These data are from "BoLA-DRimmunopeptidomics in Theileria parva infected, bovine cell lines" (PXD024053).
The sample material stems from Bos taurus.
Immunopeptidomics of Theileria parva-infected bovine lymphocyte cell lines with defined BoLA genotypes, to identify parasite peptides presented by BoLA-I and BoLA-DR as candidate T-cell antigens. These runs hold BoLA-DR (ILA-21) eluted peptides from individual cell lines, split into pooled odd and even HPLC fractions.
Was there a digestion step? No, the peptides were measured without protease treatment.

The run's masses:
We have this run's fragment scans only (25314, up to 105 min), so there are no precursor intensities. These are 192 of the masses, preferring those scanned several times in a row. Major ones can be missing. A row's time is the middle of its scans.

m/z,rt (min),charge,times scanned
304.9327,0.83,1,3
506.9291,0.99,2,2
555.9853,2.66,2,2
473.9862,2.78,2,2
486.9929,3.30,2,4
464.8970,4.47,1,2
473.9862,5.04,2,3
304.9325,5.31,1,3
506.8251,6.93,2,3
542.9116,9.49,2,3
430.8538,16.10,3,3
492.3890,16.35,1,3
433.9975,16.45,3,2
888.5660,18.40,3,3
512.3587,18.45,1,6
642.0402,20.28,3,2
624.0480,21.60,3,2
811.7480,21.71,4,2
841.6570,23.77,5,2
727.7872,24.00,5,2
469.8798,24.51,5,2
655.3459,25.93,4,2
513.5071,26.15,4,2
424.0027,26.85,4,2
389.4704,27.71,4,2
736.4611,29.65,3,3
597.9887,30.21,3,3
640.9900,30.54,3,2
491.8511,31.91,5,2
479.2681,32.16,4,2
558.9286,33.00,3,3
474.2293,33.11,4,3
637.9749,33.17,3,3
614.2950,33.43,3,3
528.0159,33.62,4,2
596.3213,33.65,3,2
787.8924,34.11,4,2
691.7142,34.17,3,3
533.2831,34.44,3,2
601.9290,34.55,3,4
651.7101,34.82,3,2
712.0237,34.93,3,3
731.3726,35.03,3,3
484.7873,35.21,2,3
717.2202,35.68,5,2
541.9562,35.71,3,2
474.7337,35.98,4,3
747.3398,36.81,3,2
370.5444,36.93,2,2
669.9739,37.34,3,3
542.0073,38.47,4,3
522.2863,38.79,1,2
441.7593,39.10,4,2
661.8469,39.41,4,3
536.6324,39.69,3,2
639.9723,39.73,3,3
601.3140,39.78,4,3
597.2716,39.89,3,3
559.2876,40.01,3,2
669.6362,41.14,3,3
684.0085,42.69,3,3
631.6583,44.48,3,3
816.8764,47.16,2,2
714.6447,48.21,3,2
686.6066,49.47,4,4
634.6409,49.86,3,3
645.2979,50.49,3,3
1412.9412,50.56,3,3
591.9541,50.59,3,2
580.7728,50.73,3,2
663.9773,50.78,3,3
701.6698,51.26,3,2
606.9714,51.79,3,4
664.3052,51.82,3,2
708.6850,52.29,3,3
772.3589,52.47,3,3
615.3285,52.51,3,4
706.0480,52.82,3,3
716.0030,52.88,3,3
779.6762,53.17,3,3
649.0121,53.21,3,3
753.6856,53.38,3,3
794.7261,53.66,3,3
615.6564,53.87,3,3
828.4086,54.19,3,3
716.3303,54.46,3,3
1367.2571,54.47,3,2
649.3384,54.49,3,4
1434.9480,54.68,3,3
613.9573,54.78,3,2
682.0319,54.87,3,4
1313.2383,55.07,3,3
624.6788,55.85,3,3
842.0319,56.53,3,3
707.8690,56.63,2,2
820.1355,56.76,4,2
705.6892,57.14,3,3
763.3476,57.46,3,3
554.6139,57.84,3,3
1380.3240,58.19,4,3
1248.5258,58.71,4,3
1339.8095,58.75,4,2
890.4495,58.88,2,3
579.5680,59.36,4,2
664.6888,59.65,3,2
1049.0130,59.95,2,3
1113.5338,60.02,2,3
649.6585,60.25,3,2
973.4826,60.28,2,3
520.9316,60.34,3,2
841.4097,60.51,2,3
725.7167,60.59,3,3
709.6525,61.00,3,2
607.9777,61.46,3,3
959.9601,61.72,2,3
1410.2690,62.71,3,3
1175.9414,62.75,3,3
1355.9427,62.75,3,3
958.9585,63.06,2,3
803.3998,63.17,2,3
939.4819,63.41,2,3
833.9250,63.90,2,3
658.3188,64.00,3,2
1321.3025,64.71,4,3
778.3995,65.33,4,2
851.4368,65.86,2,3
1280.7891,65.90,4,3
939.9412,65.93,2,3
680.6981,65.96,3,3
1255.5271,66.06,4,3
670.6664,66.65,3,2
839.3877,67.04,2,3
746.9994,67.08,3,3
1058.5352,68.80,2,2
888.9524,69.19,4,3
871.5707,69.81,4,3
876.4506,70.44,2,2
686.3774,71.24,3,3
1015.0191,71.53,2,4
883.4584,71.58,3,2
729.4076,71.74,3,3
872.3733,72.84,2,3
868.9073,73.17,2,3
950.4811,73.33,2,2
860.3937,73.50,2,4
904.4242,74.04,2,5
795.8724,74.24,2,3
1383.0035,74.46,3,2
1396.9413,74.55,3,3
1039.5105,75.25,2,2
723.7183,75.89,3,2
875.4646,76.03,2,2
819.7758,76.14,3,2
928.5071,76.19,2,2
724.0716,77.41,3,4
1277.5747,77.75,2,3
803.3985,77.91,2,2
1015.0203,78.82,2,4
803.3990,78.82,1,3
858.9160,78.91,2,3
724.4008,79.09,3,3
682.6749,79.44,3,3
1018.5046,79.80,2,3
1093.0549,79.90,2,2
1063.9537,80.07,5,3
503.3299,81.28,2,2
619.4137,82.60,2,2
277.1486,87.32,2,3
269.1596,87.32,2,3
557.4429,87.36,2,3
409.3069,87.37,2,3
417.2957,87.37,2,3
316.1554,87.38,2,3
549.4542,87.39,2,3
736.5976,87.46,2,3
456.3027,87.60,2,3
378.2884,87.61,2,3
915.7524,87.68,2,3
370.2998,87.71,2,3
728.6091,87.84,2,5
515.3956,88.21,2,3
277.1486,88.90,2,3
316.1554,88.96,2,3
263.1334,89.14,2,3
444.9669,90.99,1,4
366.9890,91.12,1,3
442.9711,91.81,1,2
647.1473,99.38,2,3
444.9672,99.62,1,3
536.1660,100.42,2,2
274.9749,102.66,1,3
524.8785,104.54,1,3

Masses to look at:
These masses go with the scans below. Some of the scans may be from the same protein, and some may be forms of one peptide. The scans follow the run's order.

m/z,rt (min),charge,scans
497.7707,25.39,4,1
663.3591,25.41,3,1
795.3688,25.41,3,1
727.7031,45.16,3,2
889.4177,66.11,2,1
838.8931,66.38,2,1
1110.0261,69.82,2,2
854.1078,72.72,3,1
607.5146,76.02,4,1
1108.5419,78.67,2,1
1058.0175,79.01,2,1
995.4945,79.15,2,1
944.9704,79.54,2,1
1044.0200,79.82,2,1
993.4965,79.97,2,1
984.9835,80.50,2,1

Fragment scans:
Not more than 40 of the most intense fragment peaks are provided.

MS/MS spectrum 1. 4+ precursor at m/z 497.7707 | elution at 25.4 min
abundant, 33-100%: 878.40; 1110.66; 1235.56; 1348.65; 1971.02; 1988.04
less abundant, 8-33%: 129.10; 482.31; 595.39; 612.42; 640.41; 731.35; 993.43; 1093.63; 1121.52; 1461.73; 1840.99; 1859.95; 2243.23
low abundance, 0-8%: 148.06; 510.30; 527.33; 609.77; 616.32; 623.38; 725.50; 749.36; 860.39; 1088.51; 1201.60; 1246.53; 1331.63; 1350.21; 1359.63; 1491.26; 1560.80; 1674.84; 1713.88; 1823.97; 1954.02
Sequences that fit:
1) KGKNVLINKDIRCKDDE 99%
Source protein: Calreticulin (CALR, P52193)
Peak labels:
148.06,y1
878.40,y7
993.43,y8
1121.52,y9
1235.56,y10
1348.65,y11
1461.73,y12
1560.80,y13
1674.84,y14
1859.95,y16
527.33,b5
640.41,b6
1110.66,b10
1840.99,b16
860.39,y7-18
609.77,y10-17(2+)
1331.63,y11-17
510.30,b5-17
623.38,b6-17
1093.63,b10-17
1823.97,b16-17
612.42,a6

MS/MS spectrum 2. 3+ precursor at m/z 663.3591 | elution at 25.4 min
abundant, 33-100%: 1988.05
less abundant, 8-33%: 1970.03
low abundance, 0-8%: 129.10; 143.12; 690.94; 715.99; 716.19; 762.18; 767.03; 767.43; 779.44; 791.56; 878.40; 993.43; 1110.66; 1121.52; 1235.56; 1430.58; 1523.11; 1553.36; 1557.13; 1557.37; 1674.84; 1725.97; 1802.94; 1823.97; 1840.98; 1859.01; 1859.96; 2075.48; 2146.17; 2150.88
Same neutral mass as scan 1, at another charge and at about the same time. Shared peaks include scan 1's b10, b16, y7, y8, y9, y10, y14 and y16.
Sequences that fit:
1) KGKNVLINKDIRCKDDE 99%
Source protein: Calreticulin (CALR, P52193)
Peak labels:
878.40,y7
993.43,y8
1121.52,y9
1235.56,y10
1674.84,y14
1802.94,y15
1859.96,y16
1110.66,b10
1725.97,b15
1840.98,b16
1823.97,b16-17
1988.05,prec

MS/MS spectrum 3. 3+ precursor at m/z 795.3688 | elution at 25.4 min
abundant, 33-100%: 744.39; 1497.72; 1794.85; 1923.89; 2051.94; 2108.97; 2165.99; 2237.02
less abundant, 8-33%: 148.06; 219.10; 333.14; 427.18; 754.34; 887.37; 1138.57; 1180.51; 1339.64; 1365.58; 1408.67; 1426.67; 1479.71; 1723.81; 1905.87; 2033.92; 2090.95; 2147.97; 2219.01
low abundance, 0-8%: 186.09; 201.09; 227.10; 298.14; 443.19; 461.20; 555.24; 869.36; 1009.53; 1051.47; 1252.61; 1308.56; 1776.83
Sequences that fit:
1) KETKAADPPAENSSAPEAEQGGAE 99%
Source protein: Y-box-binding protein 1 (YBX1, P67808)
Peak labels:
148.06,y1
219.10,y2
333.14,y4
461.20,y5
887.37,y9
744.39,b7
1009.53,b10
1138.57,b11
1252.61,b12
1339.64,b13
1426.67,b14
1497.72,b15
1723.81,b17
1794.85,b18
1923.89,b19
2051.94,b20
2108.97,b21
2165.99,b22
2237.02,b23
201.09,y2-18
443.19,y5-18
869.36,y9-18
1408.67,b14-18
1479.71,b15-18
1776.83,b18-18
1905.87,b19-18
2033.92,b20-18
2090.95,b21-18
2147.97,b22-18
2219.01,b23-18
186.09,int. QG
227.10,int. PE
298.14,int. PAE
427.18,int. PEAE
555.24,int. PEAEQ

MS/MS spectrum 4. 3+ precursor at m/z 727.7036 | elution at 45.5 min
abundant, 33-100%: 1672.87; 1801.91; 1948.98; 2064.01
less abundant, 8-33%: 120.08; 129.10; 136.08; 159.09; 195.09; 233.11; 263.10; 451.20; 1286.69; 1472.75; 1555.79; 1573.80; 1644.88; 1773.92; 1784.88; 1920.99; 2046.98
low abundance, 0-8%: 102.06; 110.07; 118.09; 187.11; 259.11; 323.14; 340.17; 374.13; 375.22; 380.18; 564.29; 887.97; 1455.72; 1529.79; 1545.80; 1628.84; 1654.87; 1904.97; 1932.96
Sequences that fit:
1) NPRKYLRSVGDGETVEFDV 90%
Source protein: Y-box-binding protein 1 (YBX1, P67808)
Peak labels:
118.09,y1
233.11,y2
380.18,y3
1286.69,b11
1472.75,b13
1573.80,b14
1672.87,b15
1801.91,b16
1948.98,b17
2064.01,b18
1455.72,b13-17
1555.79,b14-18
1654.87,b15-18
1784.88,b16-17
2046.98,b18-17
1545.80,a14
1644.88,a15
1773.92,a16
1920.99,a17
187.11,int. SV
263.10,int. FD
102.06,imm E
120.08,imm F
136.08,imm Y

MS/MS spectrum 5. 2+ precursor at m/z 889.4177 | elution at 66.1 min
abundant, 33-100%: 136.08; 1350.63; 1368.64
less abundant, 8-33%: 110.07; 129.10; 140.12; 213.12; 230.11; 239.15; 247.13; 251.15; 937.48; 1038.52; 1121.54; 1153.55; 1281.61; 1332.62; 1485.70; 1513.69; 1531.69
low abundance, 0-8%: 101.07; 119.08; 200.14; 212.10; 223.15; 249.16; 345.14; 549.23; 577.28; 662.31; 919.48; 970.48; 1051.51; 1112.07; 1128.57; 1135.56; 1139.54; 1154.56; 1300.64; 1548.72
Sequences that fit:
1) TQDGFKFLTDQSYID 99%
Source protein: Hepatocyte growth factor receptor (MET, Q769I5)
Peak labels:
247.13,y2
1548.72,y13
230.11,b2
345.14,b3
549.23,b5
937.48,b8
1038.52,b9
1153.55,b10
577.28,b10(2+)
1281.61,b11
1368.64,b12
1531.69,b13
212.10,b2-18
1350.63,b12-18
1513.69,b13-18
101.07,imm Q
136.08,imm Y

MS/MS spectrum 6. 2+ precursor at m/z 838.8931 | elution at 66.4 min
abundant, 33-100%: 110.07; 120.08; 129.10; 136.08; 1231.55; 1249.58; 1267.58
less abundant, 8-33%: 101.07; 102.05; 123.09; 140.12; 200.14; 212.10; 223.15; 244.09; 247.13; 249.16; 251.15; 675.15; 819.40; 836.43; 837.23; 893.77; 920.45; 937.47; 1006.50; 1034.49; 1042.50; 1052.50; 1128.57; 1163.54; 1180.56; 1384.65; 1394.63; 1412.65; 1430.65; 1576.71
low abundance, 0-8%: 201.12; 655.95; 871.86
Relative to scan 5, this peptide measures about 101.05 Da lighter. The peaks in common include scan 5's y2. Moved by the same mass: scan 5's b3 to 244.09 (b2 here), b8 to 836.43 (b7 here), b9 to 937.47 (b8 here), b10 to 1052.50 (b9 here), b11 to 1180.56 (b10 here).
Sequences that fit:
1) QDGFKFLTDQSYID 99%
Source protein: Hepatocyte growth factor receptor (MET, Q769I5)
Peak labels:
247.13,y2
244.09,b2
836.43,b7
937.47,b8
1052.50,b9
1180.56,b10
1267.58,b11
1430.65,b12
819.40,b7-17
920.45,b8-17
1034.49,b9-18
1163.54,b10-17
1249.58,b11-18
1412.65,b12-18
101.07,a1
120.08,imm F
136.08,imm Y

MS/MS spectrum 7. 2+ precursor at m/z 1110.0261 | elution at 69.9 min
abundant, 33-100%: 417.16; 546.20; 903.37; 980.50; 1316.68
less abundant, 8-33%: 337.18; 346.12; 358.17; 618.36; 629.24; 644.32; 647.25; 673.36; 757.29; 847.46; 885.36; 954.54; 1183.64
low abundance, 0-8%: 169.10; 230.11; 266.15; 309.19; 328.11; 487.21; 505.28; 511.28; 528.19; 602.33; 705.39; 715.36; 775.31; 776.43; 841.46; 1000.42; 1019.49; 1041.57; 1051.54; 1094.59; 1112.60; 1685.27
Sequences that fit:
1) [Acetyl]-SSEAETQQPPAAPPAAPALSAAD 99%
Source protein: Y-box-binding protein 1 (YBX1, P67808)
Peak labels:
644.32,y7
715.36,y8
980.50,y11
1051.54,y12
1316.68,y15
346.12,b3
417.16,b4
546.20,b5
647.25,b6
775.31,b7
903.37,b8
1000.42,b9
328.11,b3-18
528.19,b5-18
629.24,b6-18
757.29,b7-18
885.36,b8-18
169.10,int. PA
230.11,int. TQ
266.15,int. PPA
337.18,int. PPAA
358.17,int. TQQ
487.21,int. ETQQ
505.28,int. PAAPPA
511.28,int. PALSAA

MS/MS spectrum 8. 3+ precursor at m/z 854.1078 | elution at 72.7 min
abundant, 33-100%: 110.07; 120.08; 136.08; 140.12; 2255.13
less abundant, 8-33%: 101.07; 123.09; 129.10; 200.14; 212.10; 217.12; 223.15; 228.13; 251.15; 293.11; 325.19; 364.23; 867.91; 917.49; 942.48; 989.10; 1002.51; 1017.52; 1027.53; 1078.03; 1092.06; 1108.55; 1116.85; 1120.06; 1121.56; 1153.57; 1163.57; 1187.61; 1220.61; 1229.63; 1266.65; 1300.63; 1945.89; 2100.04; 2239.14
Sequences that fit: no peptide assigned

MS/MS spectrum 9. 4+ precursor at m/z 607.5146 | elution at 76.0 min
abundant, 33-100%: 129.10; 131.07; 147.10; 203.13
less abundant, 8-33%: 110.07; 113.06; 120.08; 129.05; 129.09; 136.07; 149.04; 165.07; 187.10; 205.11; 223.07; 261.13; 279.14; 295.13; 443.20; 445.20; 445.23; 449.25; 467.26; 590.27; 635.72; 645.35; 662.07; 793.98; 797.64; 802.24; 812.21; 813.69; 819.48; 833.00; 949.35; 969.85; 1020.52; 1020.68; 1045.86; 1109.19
Sequences that fit: no reliable match

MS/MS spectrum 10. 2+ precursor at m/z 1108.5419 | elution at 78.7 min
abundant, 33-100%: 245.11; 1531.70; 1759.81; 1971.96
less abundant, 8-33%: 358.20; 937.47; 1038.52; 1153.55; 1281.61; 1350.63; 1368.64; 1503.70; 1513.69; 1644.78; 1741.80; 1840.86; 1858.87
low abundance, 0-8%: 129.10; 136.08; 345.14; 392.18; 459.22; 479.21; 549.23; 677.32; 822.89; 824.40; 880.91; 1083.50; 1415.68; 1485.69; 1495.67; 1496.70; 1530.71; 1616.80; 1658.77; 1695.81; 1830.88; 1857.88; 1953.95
Against scan 5, the neutral mass is about 438.25 Da heavier. Shared peaks include scan 5's b3, b5, b8, b9, b10, b11, b12 and b13.
Sequences that fit:
1) TQDGFKFLTDQSYIDVLPE 99%
Source protein: Hepatocyte growth factor receptor (MET, Q769I5)
Peak labels:
245.11,y2
358.20,y3
345.14,b3
549.23,b5
677.32,b6
937.47,b8
1038.52,b9
1153.55,b10
1281.61,b11
1368.64,b12
1531.70,b13
1644.78,b14
822.89,b14(2+)
1759.81,b15
1858.87,b16
1971.96,b17
1350.63,b12-18
1513.69,b13-18
1741.80,b15-18
1840.86,b16-18
1953.95,b17-18
1503.70,a13
1830.88,a16
392.18,int. YID
479.21,int. SYID
136.08,imm Y

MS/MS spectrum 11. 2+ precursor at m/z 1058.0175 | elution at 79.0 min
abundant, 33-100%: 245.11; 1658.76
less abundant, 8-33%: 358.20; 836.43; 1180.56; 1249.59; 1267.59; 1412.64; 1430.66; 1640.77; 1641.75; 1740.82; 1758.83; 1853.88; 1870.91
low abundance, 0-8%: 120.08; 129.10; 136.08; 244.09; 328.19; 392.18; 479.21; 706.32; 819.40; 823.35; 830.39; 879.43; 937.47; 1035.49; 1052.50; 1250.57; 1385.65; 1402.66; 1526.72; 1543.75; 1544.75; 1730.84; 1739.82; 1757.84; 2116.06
Compared with scan 10, the neutral mass is about 101.05 Da lighter. Shared peaks include scan 10's y2 and y3. Moved by the same mass: scan 10's b3 to 244.09 (b2 here), b8 to 836.43 (b7 here), b9 to 937.47 (b8 here), b10 to 1052.50 (b9 here), b11 to 1180.56 (b10 here).
Sequences that fit:
1) QDGFKFLTDQSYIDVLPE 99%
Source protein: Hepatocyte growth factor receptor (MET, Q769I5)
Peak labels:
245.11,y2
358.20,y3
244.09,b2
836.43,b7
937.47,b8
1052.50,b9
1180.56,b10
1267.59,b11
1430.66,b12
1658.76,b14
1757.84,b15
879.43,b15(2+)
1870.91,b16
706.32,b6-17
819.40,b7-17
1249.59,b11-18
1250.57,b11-17
1412.64,b12-18
1526.72,b13-17
1641.75,b14-17
1739.82,b15-18
1853.88,b16-17
1402.66,a12
328.19,int. IDV
392.18,int. YID
479.21,int. SYID
120.08,imm F
136.08,imm Y
1740.82,b15-18 isotope

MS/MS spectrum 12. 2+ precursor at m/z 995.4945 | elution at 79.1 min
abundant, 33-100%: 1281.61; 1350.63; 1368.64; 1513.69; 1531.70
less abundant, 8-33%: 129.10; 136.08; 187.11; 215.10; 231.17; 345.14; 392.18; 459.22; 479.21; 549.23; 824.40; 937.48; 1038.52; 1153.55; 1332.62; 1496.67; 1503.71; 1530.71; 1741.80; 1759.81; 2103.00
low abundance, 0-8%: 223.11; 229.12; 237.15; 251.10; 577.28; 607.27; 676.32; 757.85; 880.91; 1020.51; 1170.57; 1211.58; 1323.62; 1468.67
Compared with scan 5, this peptide measures about 212.15 Da heavier. Shared peaks include scan 5's b5, b8, b9, b10, b10(2+), b11, b12 and b13.
Sequences that fit:
1) TQDGFKFLTDQSYIDVL 99%
Source protein: Hepatocyte growth factor receptor (MET, Q769I5)
Peak labels:
231.17,y2
345.14,b3
549.23,b5
824.40,b7
937.48,b8
1038.52,b9
1153.55,b10
577.28,b10(2+)
1281.61,b11
1368.64,b12
1531.70,b13
1759.81,b15
1020.51,b9-18
1350.63,b12-18
676.32,b12-17(2+)
1513.69,b13-18
757.85,b13-17(2+)
1741.80,b15-18
1503.71,a13
187.11,int. DV-28
215.10,int. DV
223.11,int. SY-28
229.12,int. ID
251.10,int. SY
392.18,int. YID
479.21,int. SYID
136.08,imm Y

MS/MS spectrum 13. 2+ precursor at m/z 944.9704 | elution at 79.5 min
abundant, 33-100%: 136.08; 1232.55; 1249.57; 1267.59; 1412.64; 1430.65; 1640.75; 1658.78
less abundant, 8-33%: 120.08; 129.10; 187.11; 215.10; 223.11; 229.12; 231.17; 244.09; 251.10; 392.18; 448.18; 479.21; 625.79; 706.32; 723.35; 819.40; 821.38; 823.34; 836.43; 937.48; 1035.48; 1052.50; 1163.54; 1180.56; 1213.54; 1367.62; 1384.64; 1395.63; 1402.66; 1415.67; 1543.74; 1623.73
Relative to scan 12, the neutral mass is about 101.05 Da lighter. The peaks in common include scan 12's y2. Shifted by that mass: that scan's b3 to 244.09 (b2 here), b5 to 448.18 (b4 here), b7 to 723.35 (b6 here), b8 to 836.43 (b7 here), b9 to 937.48 (b8 here).
Sequences that fit:
1) QDGFKFLTDQSYIDVL 99%
Source protein: Hepatocyte growth factor receptor (MET, Q769I5)
Peak labels:
231.17,y2
244.09,b2
448.18,b4
723.35,b6
836.43,b7
937.48,b8
1052.50,b9
1180.56,b10
1267.59,b11
1430.65,b12
1543.74,b13
1658.78,b14
706.32,b6-17
819.40,b7-17
1035.48,b9-17
1163.54,b10-17
1249.57,b11-18
625.79,b11-17(2+)
1412.64,b12-18
1640.75,b14-18
821.38,b14-17(2+)
1402.66,a12
187.11,int. DV-28
215.10,int. DV
223.11,int. SY-28
229.12,int. ID
251.10,int. SY
392.18,int. YID
479.21,int. SYID
120.08,imm F
136.08,imm Y

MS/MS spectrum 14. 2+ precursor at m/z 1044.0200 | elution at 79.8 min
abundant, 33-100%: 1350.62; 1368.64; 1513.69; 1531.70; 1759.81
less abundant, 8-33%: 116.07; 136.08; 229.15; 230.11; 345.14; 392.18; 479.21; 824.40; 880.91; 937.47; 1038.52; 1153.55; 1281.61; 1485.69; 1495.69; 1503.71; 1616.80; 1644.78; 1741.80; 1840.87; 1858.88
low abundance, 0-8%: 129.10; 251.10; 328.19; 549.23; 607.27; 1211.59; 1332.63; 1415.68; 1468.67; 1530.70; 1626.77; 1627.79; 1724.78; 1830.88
Against scan 12, this peptide measures about 97.05 Da heavier. Shared peaks include scan 12's b7, b8, b9, b10, b11, b12, b13 and b15.
Sequences that fit:
1) TQDGFKFLTDQSYIDVLP 99%
Source protein: Hepatocyte growth factor receptor (MET, Q769I5)
Peak labels:
116.07,y1
229.15,y2
230.11,b2
345.14,b3
549.23,b5
824.40,b7
937.47,b8
1038.52,b9
1153.55,b10
1281.61,b11
1368.64,b12
1531.70,b13
1644.78,b14
1759.81,b15
1858.88,b16
1350.62,b12-18
1513.69,b13-18
1626.77,b14-18
1741.80,b15-18
1840.87,b16-18
1503.71,a13
1830.88,a16
251.10,int. SY
328.19,int. IDV
392.18,int. YID
479.21,int. SYID
136.08,imm Y

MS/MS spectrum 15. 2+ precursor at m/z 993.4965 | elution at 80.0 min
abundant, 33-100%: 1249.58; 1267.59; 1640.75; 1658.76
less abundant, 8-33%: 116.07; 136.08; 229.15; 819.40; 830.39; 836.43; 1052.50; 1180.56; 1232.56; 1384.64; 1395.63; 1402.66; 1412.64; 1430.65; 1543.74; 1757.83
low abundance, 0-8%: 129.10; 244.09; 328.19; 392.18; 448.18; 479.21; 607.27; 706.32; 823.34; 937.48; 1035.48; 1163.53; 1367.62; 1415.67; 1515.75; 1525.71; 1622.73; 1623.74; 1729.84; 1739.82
Compared with scan 13, the neutral mass is about 97.05 Da heavier. Shared peaks include that scan's b7, b8, b9, b10, b11, b12, b13 and b14.
Sequences that fit:
1) QDGFKFLTDQSYIDVLP 99%
Source protein: Hepatocyte growth factor receptor (MET, Q769I5)
Peak labels:
116.07,y1
229.15,y2
244.09,b2
448.18,b4
836.43,b7
937.48,b8
1052.50,b9
1180.56,b10
1267.59,b11
1430.65,b12
1543.74,b13
1658.76,b14
1757.83,b15
706.32,b6-17
819.40,b7-17
1035.48,b9-17
1163.53,b10-17
1249.58,b11-18
1412.64,b12-18
1525.71,b13-18
1640.75,b14-18
1739.82,b15-18
1402.66,a12
1515.75,a13
1729.84,a15
328.19,int. IDV
392.18,int. YID
479.21,int. SYID
136.08,imm Y

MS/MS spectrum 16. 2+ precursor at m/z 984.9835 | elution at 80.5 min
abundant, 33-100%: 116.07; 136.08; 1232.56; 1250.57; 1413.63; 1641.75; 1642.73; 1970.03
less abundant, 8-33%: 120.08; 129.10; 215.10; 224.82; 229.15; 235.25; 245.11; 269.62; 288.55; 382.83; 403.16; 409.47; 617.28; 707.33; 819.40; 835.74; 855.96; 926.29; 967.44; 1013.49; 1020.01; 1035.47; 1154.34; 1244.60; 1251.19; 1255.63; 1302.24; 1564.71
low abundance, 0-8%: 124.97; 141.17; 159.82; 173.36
Compared with scan 15, the neutral mass is about 17.03 Da lighter. Recurring here: that scan's y1 and y2. Shifted by that mass: scan 15's b7 to 819.40, b9 to 1035.47, b11 to 1250.57, b12 to 1413.63, b14 to 1641.75.
Sequences that fit:
1) [Gln->pyro-Glu]-QDGFKFLTDQSYIDVLP 90%
Source protein: Hepatocyte growth factor receptor (MET, Q769I5)
Peak labels:
116.07,y1
229.15,y2
819.40,b7
1035.47,b9
1250.57,b11
1413.63,b12
707.33,b12(2+)
1641.75,b14
1232.56,b11-18
215.10,int. DV
120.08,imm F
136.08,imm Y

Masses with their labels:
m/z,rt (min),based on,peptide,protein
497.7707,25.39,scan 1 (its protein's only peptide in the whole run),KGKNVLINKDIRCKDDE,CALR (rests on one peptide)
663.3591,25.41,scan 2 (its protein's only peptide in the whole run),KGKNVLINKDIRCKDDE,CALR (rests on one peptide)
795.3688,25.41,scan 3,KETKAADPPAENSSAPEAEQGGAE,YBX1
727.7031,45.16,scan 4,NPRKYLRSVGDGETVEFDV,YBX1
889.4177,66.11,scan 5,TQDGFKFLTDQSYID,MET
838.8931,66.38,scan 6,QDGFKFLTDQSYID,MET
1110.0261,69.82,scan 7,[Acetyl]-SSEAETQQPPAAPPAAPALSAAD,YBX1
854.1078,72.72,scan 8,unknown,-
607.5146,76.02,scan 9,unknown,-
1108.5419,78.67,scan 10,TQDGFKFLTDQSYIDVLPE,MET
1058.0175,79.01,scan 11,QDGFKFLTDQSYIDVLPE,MET
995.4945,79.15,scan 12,TQDGFKFLTDQSYIDVL,MET
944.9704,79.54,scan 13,QDGFKFLTDQSYIDVL,MET
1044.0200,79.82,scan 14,TQDGFKFLTDQSYIDVLP,MET
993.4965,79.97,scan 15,QDGFKFLTDQSYIDVLP,MET
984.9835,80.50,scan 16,[Gln->pyro-Glu]-QDGFKFLTDQSYIDVLP,MET

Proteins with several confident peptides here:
- Scans 3, 4 and 7: 3 peptides of Y-box-binding protein 1 (YBX1, P67808). These scans cover residues 2-24, 95-113 and 301-324 of its 324 residues.
- Scans 5, 6, 10, 11, 12, 13, 14, 15 and 16: 8 peptides of Hepatocyte growth factor receptor (MET, Q769I5). These scans cover residues 223-241 of its 1384 residues.